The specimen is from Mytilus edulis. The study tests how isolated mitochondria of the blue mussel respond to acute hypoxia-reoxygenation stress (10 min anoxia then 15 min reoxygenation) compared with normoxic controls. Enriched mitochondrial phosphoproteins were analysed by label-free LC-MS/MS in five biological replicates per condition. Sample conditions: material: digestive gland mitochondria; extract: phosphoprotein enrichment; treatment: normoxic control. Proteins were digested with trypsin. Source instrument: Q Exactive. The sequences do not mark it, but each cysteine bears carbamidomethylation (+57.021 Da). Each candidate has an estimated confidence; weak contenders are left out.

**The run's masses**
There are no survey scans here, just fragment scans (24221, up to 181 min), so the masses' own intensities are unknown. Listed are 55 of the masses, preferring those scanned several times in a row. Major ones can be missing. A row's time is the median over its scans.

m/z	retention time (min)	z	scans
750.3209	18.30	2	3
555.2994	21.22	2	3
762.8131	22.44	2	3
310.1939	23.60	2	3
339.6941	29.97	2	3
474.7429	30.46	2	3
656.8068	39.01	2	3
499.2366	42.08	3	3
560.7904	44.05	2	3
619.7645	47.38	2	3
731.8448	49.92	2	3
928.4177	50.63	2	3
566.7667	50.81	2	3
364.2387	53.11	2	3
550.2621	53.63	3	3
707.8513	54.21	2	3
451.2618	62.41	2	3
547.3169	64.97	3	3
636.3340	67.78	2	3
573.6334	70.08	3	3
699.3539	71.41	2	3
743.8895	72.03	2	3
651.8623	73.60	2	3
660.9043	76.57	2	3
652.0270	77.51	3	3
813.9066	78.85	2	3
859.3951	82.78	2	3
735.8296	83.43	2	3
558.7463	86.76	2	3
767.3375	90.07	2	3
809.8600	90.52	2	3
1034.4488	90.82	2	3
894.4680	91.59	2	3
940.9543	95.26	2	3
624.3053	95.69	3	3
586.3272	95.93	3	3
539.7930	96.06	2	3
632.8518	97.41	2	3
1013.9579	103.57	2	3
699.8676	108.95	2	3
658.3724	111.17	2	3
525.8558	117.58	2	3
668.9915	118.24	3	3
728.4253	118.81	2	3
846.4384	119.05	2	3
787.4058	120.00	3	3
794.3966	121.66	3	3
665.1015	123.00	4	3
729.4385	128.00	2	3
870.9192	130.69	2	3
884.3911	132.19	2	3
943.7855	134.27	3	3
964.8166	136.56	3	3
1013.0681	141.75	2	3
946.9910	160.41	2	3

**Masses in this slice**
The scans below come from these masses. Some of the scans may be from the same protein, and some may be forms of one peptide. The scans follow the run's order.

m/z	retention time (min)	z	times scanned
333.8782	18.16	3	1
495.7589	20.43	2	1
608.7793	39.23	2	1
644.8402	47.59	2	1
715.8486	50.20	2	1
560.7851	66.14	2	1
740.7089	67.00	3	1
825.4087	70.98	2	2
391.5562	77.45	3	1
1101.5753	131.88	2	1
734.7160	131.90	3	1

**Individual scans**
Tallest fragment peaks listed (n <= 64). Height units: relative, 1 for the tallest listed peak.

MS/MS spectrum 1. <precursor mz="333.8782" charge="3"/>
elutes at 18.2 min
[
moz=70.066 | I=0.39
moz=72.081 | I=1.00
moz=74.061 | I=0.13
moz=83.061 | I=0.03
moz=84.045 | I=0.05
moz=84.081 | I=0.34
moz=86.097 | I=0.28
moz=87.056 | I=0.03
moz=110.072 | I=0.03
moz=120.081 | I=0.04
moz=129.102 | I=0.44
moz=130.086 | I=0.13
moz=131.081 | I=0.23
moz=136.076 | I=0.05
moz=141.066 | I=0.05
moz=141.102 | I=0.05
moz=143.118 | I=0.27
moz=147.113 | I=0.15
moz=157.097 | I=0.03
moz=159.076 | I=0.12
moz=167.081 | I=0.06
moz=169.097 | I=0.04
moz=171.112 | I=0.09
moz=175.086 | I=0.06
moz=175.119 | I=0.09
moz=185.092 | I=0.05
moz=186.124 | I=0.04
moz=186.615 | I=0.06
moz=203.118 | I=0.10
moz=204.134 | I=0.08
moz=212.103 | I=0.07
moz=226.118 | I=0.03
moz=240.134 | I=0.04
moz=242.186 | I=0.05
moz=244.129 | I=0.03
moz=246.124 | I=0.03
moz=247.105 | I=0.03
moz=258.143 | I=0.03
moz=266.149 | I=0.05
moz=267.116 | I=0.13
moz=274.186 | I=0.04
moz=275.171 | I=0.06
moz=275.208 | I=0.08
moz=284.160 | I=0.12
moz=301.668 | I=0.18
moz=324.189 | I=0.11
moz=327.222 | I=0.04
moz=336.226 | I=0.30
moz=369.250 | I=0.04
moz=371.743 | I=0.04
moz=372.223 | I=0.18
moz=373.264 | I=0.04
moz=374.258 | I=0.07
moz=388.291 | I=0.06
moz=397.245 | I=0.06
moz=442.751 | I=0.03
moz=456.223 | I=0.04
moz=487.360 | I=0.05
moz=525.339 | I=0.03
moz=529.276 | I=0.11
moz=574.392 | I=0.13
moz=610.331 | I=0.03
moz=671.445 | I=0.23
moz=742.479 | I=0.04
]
Assigned peaks: 147.113 = y(1) +K, 74.061 = y(1)++, 275.208 = y(2) +K, 388.291 = y(3) +I, 487.360 = y(4) +V, 574.392 = y(5) +S, 671.445 = y(6) +P, 336.226 = y(6)++, 742.479 = y(7) +A, 371.743 = y(7)++, 171.112 = b(2) +VA, 258.143 = b(3) +S, 129.102 = y(1)-H2O, 130.086 = y(1)-NH3, 327.222 = y(6)-H2O++, 240.134 = b(3)-H2O, 143.118 = a(2), 131.081 = AS-CO internal, 141.066 = AS-H2O internal, 141.102 = AP-CO internal, 157.097 = PS-CO internal, 159.076 = AS internal, 167.081 = PS-H2O internal, 169.097 = AP internal, 185.092 = PS internal, 242.186 = IK internal, 266.149 = PSV-H2O internal, 284.160 = PSV internal, 397.245 = PSVI internal, 525.339 = PSVIK internal, 70.066 = imm. P, 72.081 = imm. V, 84.081 = imm. K-NH3, 86.097 = imm. L/I
First choice: VASAPSVIKK
Chance of being right: 0.99
Source protein: 60S ribosomal protein L7a (MEDL_62980, A0A8S3V1V0)

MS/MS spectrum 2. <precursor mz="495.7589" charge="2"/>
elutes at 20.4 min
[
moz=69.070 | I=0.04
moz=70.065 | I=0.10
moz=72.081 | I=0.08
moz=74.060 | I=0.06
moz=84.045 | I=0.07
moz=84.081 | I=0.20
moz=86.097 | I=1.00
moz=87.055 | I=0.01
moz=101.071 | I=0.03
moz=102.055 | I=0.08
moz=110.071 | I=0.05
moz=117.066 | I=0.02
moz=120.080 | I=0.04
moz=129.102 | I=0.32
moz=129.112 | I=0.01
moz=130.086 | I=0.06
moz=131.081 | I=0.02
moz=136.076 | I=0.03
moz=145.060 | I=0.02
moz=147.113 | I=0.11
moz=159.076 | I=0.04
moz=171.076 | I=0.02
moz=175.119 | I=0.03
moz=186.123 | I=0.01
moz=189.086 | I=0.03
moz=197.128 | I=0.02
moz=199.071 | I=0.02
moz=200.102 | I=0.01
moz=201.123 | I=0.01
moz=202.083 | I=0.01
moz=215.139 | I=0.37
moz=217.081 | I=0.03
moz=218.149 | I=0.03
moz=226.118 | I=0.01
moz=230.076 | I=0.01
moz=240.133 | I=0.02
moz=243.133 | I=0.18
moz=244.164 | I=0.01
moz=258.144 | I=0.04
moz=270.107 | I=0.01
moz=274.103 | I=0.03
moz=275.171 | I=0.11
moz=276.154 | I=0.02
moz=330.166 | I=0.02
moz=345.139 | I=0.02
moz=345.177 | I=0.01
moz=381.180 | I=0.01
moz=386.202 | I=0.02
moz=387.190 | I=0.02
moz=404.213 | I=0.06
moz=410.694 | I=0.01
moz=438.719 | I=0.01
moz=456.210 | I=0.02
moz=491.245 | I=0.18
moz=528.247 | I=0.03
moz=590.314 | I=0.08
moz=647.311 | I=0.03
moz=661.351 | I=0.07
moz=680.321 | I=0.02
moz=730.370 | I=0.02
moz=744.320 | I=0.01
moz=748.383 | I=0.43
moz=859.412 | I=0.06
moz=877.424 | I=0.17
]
Assigned peaks: 147.113 = y(1) +K, 218.149 = y(2) +A, 275.171 = y(3) +G, 404.213 = y(4) +E, 491.245 = y(5) +S, 590.314 = y(6) +V, 661.351 = y(7) +A, 748.383 = y(8) +S, 877.424 = y(9) +E, 243.133 = b(2) +IE, 330.166 = b(3) +S, 129.102 = y(1)-H2O, 130.086 = y(1)-NH3, 201.123 = y(2)-NH3, 258.144 = y(3)-NH3, 386.202 = y(4)-H2O, 387.190 = y(4)-NH3, 730.370 = y(8)-H2O, 859.412 = y(9)-H2O, 215.139 = a(2), 131.081 = SA-CO internal, 159.076 = SA internal, 189.086 = ES-CO internal, 199.071 = ES-H2O internal, 217.081 = ES internal, 274.103 = SEG internal, 345.139 = SEGA internal, 345.177 = SAVS internal, 72.081 = imm. V, 84.045 = imm. E-H2O, 84.081 = imm. K-NH3, 86.097 = imm. L/I, 102.055 = imm. E
First choice: IESAVSEGAK
Chance of being right: 0.99
Source protein: protein kinase C (MEDL_14788, A0A8S3QU17)

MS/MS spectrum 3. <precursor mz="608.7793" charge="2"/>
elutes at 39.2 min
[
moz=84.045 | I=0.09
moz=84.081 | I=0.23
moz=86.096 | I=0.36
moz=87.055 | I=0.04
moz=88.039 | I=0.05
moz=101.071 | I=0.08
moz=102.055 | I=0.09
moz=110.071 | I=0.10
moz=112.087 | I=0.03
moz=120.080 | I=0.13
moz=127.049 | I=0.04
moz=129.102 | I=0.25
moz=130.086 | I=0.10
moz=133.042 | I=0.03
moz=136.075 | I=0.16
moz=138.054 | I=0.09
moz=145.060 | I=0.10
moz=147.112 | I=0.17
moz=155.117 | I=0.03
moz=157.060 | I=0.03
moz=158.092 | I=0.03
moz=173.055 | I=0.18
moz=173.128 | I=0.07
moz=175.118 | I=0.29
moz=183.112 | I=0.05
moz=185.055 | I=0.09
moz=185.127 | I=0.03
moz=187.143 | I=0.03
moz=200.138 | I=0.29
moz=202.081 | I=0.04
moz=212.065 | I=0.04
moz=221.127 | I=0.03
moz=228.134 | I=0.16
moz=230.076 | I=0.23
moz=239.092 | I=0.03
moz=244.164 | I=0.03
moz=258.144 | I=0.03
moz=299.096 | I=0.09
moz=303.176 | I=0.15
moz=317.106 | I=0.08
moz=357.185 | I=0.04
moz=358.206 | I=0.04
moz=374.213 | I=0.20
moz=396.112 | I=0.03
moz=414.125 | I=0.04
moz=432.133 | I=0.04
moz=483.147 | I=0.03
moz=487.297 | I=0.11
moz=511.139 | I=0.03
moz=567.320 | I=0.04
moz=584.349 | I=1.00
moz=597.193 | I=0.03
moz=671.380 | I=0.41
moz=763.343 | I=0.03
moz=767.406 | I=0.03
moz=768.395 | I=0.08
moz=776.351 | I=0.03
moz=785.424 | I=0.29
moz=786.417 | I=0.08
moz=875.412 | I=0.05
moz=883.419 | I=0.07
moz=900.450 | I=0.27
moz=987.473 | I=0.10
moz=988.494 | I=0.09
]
Assigned peaks: 175.118 = y(1) +R, 303.176 = y(2) +Q, 374.213 = y(3) +A, 487.297 = y(4) +L, 584.349 = y(5) +P, 671.380 = y(6) +S, 785.424 = y(7) +N, 900.450 = y(8) +D, 987.473 = y(9) +S, 173.055 = b(2) +DG, 230.076 = b(3) +G, 317.106 = b(4) +S, 432.133 = b(5) +D, 158.092 = y(1)-NH3, 357.185 = y(3)-NH3, 567.320 = y(5)-NH3, 767.406 = y(7)-H2O, 768.395 = y(7)-NH3, 883.419 = y(8)-NH3, 212.065 = b(3)-H2O, 299.096 = b(4)-H2O, 414.125 = b(5)-H2O, 88.039 = a(1), 145.060 = a(2), 202.081 = a(3), 185.127 = LA internal, 84.045 = imm. Q-NH3, 86.096 = imm. L/I, 87.055 = imm. N, 101.071 = imm. Q, 112.087 = imm. R-NH3
First choice: DGGSDNSPLAQR
Chance of being right: 0.99
Source protein: protein kinase C (MEDL_14788, A0A8S3QU17)

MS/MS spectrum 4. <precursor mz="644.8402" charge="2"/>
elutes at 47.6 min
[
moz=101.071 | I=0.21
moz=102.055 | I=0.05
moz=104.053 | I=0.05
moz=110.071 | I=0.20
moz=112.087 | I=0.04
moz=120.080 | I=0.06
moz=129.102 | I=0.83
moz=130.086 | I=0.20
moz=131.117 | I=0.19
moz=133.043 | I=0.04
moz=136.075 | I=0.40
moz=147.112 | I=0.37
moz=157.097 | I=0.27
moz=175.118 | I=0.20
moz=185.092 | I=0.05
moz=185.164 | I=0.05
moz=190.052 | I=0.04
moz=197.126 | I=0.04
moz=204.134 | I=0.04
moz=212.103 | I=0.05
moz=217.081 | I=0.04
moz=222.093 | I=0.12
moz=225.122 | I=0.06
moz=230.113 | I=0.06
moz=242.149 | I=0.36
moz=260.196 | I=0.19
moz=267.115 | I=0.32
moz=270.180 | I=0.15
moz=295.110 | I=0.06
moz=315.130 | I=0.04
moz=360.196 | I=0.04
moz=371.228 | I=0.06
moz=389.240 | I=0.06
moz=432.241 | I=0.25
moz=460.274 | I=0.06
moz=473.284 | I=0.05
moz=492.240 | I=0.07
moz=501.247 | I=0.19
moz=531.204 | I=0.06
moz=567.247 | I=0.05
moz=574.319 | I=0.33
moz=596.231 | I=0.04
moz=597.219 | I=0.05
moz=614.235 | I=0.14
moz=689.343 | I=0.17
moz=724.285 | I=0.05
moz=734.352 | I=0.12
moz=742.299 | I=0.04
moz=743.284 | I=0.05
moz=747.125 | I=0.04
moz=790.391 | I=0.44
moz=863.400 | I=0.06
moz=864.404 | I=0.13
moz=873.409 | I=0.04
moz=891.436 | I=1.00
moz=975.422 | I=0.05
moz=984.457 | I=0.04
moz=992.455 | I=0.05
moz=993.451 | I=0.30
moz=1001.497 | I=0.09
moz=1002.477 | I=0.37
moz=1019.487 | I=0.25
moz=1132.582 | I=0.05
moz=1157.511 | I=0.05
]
Assigned peaks: 147.112 = y(1) +K, 260.196 = y(2) +I, 389.240 = y(3) +E, 460.274 = y(4) +A, 574.319 = y(5) +N, 689.343 = y(6) +D, 790.391 = y(7) +T, 891.436 = y(8) +T, 1019.487 = y(9) +Q, 1132.582 = y(10) +I, 157.097 = b(2) +GV, 270.180 = b(3) +I, 130.086 = y(1)-NH3, 371.228 = y(3)-H2O, 1002.477 = y(9)-NH3, 501.247 = y(9)-H2O++, 129.102 = a(2), 212.103 = QT-H2O internal, 217.081 = TD internal, 230.113 = QT internal, 242.149 = IQ internal, 315.130 = NAE internal, 101.071 = imm. Q, 102.055 = imm. E
First choice: GVIQTTDNAEIK
Chance of being right: 0.99
Source protein: Gasdermin pore forming domain-containing protein (MEDL_1175, A0A8S3PQT0)

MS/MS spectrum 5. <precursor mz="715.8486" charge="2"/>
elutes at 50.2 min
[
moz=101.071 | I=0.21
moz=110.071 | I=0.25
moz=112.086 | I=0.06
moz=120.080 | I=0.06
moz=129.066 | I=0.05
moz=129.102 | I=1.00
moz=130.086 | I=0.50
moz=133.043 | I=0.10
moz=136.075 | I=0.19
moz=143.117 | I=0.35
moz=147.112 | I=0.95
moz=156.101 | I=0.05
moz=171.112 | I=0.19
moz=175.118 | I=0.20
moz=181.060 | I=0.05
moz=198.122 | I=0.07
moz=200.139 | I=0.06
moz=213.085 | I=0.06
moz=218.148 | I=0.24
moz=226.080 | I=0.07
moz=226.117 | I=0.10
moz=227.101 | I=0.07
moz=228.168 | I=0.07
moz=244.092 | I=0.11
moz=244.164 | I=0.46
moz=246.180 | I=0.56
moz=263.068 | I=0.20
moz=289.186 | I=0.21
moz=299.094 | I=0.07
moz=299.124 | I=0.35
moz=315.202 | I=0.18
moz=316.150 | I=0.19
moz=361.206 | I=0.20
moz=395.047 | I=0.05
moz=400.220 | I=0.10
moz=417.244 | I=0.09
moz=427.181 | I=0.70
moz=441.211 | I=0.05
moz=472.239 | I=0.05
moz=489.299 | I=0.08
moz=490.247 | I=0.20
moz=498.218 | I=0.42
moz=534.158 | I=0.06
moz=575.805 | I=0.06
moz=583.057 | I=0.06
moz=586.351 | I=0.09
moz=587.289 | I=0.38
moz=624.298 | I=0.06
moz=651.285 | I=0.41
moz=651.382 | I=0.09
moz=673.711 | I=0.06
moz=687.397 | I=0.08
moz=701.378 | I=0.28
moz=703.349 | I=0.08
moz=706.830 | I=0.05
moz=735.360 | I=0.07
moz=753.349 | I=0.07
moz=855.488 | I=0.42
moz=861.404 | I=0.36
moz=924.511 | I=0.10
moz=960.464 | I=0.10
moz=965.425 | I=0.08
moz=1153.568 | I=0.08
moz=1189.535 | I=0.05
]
Assigned peaks: -
First choice: no confident match

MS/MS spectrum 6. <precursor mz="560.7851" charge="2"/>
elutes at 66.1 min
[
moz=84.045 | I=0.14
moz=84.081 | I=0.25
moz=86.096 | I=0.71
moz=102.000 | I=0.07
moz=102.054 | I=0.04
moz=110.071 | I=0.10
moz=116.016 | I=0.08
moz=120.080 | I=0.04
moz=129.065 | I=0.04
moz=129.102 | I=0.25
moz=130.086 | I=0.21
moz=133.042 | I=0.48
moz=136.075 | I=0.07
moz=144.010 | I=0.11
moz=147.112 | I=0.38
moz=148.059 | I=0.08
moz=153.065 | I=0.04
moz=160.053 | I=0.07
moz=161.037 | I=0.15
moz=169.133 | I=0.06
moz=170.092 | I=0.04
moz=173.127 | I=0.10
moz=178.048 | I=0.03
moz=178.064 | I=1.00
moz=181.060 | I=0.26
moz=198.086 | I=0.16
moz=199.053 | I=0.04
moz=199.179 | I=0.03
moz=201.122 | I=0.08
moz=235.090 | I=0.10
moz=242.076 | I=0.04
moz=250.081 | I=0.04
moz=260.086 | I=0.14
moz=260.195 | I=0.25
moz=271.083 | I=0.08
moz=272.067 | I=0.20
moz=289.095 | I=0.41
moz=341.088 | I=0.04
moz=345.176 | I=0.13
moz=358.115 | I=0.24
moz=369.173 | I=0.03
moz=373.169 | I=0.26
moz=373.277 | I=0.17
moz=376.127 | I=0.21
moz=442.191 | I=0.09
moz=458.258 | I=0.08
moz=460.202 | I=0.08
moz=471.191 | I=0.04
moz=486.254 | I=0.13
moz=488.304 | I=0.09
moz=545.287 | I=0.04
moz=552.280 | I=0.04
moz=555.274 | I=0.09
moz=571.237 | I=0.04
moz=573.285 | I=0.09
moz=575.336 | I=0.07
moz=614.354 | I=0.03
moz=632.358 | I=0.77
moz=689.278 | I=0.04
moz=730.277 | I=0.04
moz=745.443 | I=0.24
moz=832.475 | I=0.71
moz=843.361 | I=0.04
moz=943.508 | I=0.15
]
Assigned peaks: 147.112 = y(1) +K, 260.195 = y(2) +L, 373.277 = y(3) +L, 488.304 = y(4) +D, 575.336 = y(5) +S, 632.358 = y(6) +G, 745.443 = y(7) +I, 832.475 = y(8) +S, 289.095 = b(2) +CQ, 376.127 = b(3) +S, 129.102 = y(1)-H2O, 130.086 = y(1)-NH3, 943.508 = y(9)-NH3, 271.083 = b(2)-H2O, 272.067 = b(2)-NH3, 358.115 = b(3)-H2O, 730.277 = b(7)-H2O, 843.361 = b(8)-H2O, 133.042 = a(1), 173.127 = SI-CO internal, 201.122 = SI internal, 242.076 = GSD-H2O internal, 260.086 = GSD internal, 345.176 = SIGS internal, 373.169 = IGSD internal, 84.045 = imm. Q-NH3, 84.081 = imm. K-NH3, 86.096 = imm. L/I
First choice: CQSIGSDLLK
Chance of being right: 0.99
Source protein: MRC (MEDL_31653, A0A8S3SIN1)

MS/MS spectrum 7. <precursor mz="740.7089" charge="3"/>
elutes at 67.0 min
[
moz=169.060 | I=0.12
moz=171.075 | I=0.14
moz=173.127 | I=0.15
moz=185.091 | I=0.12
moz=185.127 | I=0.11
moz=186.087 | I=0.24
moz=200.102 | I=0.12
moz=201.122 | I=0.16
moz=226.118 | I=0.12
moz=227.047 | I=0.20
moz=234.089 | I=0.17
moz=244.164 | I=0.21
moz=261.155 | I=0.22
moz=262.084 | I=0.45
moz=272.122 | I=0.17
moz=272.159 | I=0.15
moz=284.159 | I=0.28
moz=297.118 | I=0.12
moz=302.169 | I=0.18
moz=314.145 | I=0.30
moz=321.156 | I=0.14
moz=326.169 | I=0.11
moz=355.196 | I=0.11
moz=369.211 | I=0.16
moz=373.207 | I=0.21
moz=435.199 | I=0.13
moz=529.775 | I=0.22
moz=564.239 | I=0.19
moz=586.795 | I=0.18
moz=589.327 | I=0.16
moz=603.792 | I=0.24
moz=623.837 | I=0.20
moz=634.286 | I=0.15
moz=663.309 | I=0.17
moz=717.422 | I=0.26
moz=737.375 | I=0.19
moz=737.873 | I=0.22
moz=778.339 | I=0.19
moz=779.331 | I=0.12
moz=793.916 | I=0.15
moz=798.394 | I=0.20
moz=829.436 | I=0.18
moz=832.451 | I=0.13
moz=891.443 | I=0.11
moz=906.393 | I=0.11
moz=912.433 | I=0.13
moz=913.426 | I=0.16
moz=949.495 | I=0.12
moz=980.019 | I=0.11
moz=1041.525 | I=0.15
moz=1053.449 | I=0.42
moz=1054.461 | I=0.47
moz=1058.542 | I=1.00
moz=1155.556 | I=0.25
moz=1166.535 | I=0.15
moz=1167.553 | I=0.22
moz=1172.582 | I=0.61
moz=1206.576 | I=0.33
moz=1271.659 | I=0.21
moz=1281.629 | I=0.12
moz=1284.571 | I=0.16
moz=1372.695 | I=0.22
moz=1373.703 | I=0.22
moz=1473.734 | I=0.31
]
Assigned peaks: 261.155 = y(2) +NK, 589.327 = y(5) +SQL, 717.422 = y(6) +K, 832.451 = y(7) +D, 1058.542 = y(9) +PE, 529.775 = y(9)++, 1172.582 = y(10) +N, 586.795 = y(10)++, 1271.659 = y(11) +V, 1372.695 = y(12) +T, 1473.734 = y(13) +T, 737.375 = y(13)++, 793.916 = y(14)++ +I, 829.436 = y(15)++ +A, 980.019 = y(18)++ +TSL, 262.084 = b(2) +TC, 634.286 = b(6), 1041.525 = y(9)-NH3, 1155.556 = y(10)-NH3, 234.089 = a(2), 272.159 = SLA internal, 284.159 = TSL-H2O internal, 302.169 = TSL internal, 373.207 = TSLA internal, 737.873 = y(13)++ M+1, 1373.703 = y(12) M+1
First choice: TCTSLAITTVNPEDKSQLNK
Chance of being right: 0.99
Source protein: 60S ribosomal protein L7a (MEDL_62980, A0A8S3V1V0)

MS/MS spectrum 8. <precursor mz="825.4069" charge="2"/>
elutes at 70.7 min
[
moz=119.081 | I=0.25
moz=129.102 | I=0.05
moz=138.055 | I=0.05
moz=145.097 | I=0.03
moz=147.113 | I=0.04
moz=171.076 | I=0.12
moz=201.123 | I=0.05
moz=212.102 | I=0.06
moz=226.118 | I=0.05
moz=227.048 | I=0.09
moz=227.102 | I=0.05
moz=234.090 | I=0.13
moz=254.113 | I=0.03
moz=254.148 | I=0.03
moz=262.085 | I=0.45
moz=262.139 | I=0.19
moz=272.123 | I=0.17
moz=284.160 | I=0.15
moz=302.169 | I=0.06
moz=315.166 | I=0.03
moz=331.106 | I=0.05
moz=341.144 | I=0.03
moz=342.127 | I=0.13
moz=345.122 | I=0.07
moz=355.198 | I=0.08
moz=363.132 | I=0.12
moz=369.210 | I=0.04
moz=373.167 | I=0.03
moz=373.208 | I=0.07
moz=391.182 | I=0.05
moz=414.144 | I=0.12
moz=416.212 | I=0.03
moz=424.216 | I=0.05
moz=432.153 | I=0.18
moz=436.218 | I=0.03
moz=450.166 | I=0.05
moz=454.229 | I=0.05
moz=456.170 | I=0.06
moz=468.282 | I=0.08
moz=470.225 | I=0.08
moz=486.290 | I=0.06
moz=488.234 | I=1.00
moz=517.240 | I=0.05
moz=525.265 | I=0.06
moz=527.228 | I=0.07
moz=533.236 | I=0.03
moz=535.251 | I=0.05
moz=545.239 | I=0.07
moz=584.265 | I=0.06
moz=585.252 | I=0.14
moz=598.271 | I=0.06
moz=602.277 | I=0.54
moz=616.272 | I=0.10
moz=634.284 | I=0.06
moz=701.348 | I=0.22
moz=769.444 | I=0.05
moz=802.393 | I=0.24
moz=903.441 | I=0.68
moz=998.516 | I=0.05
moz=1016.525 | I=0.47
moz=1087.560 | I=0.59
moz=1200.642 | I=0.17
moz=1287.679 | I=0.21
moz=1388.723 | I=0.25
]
Against scan 7, this peptide measures about 570.31 Da lighter. The peaks in common include that scan's b(2) and b(6). Moved by the same mass: that scan's y(6) to 147.113 (y(1) here), y(7) to 262.139 (y(2) here), y(9) to 488.234 (y(4) here), y(10) to 602.277 (y(5) here), y(11) to 701.348 (y(6) here).
Assigned peaks: 147.113 = y(1) +K, 262.139 = y(2) +D, 391.182 = y(3) +E, 488.234 = y(4) +P, 602.277 = y(5) +N, 701.348 = y(6) +V, 802.393 = y(7) +T, 903.441 = y(8) +T, 1016.525 = y(9) +I, 1087.560 = y(10) +A, 1200.642 = y(11) +L, 1287.679 = y(12) +S, 1388.723 = y(13) +T, 262.085 = b(2) +TC, 363.132 = b(3) +T, 450.166 = b(4) +S, 634.284 = b(6) +LA, 129.102 = y(1)-H2O, 470.225 = y(4)-H2O, 584.265 = y(5)-H2O, 585.252 = y(5)-NH3, 998.516 = y(9)-H2O, 345.122 = b(3)-H2O, 432.153 = b(4)-H2O, 545.239 = b(5)-H2O, 616.272 = b(6)-H2O, 234.090 = a(2), 201.123 = SL internal, 212.102 = NP internal, 227.102 = PE internal, 284.160 = TSL-H2O internal, 302.169 = TSL internal, 315.166 = TVN internal, 341.144 = NPE internal, 342.127 = PED internal, 373.208 = TSLA internal, 416.212 = TTVN internal, 456.170 = NPED internal
First choice: TCTSLAITTVNPEDK
Chance of being right: 0.99
Source protein: 60S ribosomal protein L7a (MEDL_62980, A0A8S3V1V0)

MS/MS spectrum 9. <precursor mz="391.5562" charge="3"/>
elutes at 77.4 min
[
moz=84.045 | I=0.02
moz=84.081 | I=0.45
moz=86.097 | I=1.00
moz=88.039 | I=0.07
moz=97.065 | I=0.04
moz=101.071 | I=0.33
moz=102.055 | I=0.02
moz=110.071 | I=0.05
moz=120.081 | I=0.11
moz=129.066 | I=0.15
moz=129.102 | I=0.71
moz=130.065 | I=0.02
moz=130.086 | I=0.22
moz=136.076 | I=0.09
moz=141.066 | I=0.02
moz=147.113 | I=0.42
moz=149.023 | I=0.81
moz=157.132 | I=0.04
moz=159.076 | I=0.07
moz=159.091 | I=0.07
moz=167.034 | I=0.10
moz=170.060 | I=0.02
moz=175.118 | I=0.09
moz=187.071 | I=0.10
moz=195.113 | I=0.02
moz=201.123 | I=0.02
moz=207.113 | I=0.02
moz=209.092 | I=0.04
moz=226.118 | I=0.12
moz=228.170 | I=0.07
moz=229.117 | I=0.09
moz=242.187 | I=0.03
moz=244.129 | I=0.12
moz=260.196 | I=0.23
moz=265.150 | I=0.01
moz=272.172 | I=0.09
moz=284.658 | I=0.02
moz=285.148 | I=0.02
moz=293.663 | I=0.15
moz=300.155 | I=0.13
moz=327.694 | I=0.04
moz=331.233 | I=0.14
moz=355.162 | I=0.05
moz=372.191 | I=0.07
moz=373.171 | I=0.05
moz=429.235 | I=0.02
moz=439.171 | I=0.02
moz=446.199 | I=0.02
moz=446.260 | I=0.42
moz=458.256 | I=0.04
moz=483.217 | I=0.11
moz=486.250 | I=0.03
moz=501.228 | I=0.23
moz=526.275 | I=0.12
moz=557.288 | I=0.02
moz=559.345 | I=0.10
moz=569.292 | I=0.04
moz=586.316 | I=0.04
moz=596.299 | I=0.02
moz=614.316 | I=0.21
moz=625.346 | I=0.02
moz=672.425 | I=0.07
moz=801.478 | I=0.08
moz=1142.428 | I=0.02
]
Assigned peaks: 147.113 = y(1) +K, 260.196 = y(2) +L, 331.233 = y(3) +A, 446.260 = y(4) +D, 559.345 = y(5) +L, 672.425 = y(6) +L, 801.478 = y(7) +E, 129.066 = b(2) +GA, 372.191 = b(4) +DK, 501.228 = b(5) +E, 614.316 = b(6) +L, 129.102 = y(1)-H2O, 130.086 = y(1)-NH3, 242.187 = y(2)-H2O, 429.235 = y(4)-NH3, 355.162 = b(4)-NH3, 483.217 = b(5)-H2O, 596.299 = b(6)-H2O, 101.071 = a(2), 586.316 = a(6), 159.076 = AD-CO internal, 187.071 = AD internal, 201.123 = LD-CO internal, 229.117 = LD internal, 244.129 = DK internal, 300.155 = LDA internal, 373.171 = DKE internal, 84.045 = imm. E-H2O, 84.081 = imm. K-NH3, 86.097 = imm. L/I, 88.039 = imm. D, 102.055 = imm. E
First choice: GADKELLDALK
Chance of being right: 0.99
Source protein: MYO1 (MEDL_47298, A0A8S3TLV4)

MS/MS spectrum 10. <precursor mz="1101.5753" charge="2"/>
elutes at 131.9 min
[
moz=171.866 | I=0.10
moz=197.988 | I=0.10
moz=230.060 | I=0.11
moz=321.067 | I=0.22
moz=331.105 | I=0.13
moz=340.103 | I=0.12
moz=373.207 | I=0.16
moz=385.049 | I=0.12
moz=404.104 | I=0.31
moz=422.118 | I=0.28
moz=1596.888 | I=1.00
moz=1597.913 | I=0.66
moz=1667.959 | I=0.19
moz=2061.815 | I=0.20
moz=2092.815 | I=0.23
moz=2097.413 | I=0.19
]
Assigned peaks: 373.207 = y(3) +PEK, 1596.888 = y(15), 1667.959 = y(16) +A, 321.067 = b(2) +CC, 422.118 = b(3) +T, 404.104 = b(3)-H2O
First choice: CCTIAPGLFNTPLLASLPEK
Chance of being right: 0.90
Source protein: 3-hydroxyacyl-CoA dehydrogenase type-2 (MEDL_30138, A0A8S3SHT2)

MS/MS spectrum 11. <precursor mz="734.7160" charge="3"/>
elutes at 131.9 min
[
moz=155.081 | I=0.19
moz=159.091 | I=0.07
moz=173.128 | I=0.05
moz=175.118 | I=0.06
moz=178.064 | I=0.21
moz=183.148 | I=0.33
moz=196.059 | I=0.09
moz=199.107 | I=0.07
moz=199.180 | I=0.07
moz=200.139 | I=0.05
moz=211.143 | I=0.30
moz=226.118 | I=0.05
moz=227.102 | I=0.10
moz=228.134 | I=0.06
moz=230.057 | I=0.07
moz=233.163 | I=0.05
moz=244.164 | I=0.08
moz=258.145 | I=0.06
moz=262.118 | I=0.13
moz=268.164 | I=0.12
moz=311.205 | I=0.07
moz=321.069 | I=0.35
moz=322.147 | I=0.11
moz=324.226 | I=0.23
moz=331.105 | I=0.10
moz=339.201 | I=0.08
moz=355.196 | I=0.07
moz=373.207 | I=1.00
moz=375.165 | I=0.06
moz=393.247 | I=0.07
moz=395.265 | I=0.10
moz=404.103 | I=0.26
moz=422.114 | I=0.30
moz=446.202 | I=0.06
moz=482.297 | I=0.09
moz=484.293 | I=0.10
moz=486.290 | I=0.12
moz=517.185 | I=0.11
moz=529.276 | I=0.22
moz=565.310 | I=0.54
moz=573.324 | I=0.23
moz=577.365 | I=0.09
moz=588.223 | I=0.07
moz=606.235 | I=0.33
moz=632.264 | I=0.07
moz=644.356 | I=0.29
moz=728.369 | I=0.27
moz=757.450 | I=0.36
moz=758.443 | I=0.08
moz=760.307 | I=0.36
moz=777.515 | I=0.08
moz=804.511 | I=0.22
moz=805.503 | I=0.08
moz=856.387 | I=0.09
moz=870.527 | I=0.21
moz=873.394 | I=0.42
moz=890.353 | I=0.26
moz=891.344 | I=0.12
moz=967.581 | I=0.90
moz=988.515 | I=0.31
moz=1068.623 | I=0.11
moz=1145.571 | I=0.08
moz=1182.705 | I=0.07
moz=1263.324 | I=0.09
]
Same neutral mass as scan 10, at another charge and at about the same time. Recurring here: scan 10's b(2), b(3) and y(3).
Assigned peaks: 373.207 = y(3) +PEK, 486.290 = y(4) +L, 573.324 = y(5) +S, 644.356 = y(6) +A, 757.450 = y(7) +L, 870.527 = y(8) +L, 967.581 = y(9) +P, 484.293 = y(9)++, 1068.623 = y(10) +T, 321.069 = b(2) +CC, 422.114 = b(3) +T, 606.235 = b(5) +IA, 760.307 = b(7) +PG, 873.394 = b(8) +L, 258.145 = y(2)-H2O, 355.196 = y(3)-H2O, 404.103 = b(3)-H2O, 517.185 = b(4)-H2O, 588.223 = b(5)-H2O, 155.081 = PG internal, 183.148 = PL-CO internal, 199.107 = TP internal, 211.143 = PL internal, 226.118 = APG internal, 227.102 = PE internal, 262.118 = FN internal, 268.164 = PGL internal, 324.226 = PLL internal, 339.201 = IAPG internal, 395.265 = PLLA internal, 482.297 = PLLAS internal, 529.276 = PGLFN internal
First choice: CCTIAPGLFNTPLLASLPEK
Chance of being right: 0.99
Source protein: 3-hydroxyacyl-CoA dehydrogenase type-2 (MEDL_30138, A0A8S3SHT2)

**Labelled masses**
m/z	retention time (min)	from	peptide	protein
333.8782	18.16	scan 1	VASAPSVIKK	60S ribosomal protein L7a (A0A8S3V1V0)
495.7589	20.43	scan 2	IESAVSEGAK	protein kinase C (A0A8S3QU17)
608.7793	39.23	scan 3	DGGSDNSPLAQR	protein kinase C (A0A8S3QU17)
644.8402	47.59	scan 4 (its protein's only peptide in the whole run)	GVIQTTDNAEIK	Gasdermin pore forming domain-containing protein (A0A8S3PQT0) (rests on one peptide)
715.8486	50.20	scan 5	not assigned	-
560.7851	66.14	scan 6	CQSIGSDLLK	MRC (A0A8S3SIN1)
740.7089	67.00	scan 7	TCTSLAITTVNPEDKSQLNK	60S ribosomal protein L7a (A0A8S3V1V0)
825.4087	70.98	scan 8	TCTSLAITTVNPEDK	60S ribosomal protein L7a (A0A8S3V1V0)
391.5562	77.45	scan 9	GADKELLDALK	MYO1 (A0A8S3TLV4)
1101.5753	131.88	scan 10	CCTIAPGLFNTPLLASLPEK	3-hydroxyacyl-CoA dehydrogenase type-2 (A0A8S3SHT2)
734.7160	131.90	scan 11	CCTIAPGLFNTPLLASLPEK	3-hydroxyacyl-CoA dehydrogenase type-2 (A0A8S3SHT2)

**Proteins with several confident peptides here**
- Scans 1, 7 and 8: 3 peptides of 60S ribosomal protein L7a (MEDL_62980, A0A8S3V1V0). These scans cover residues 11-20 and 198-217 of its 266 residues.
- Scans 2 and 3: 2 peptides of protein kinase C (MEDL_14788, A0A8S3QU17). These scans cover residues 15-26 and 118-127 of its 892 residues.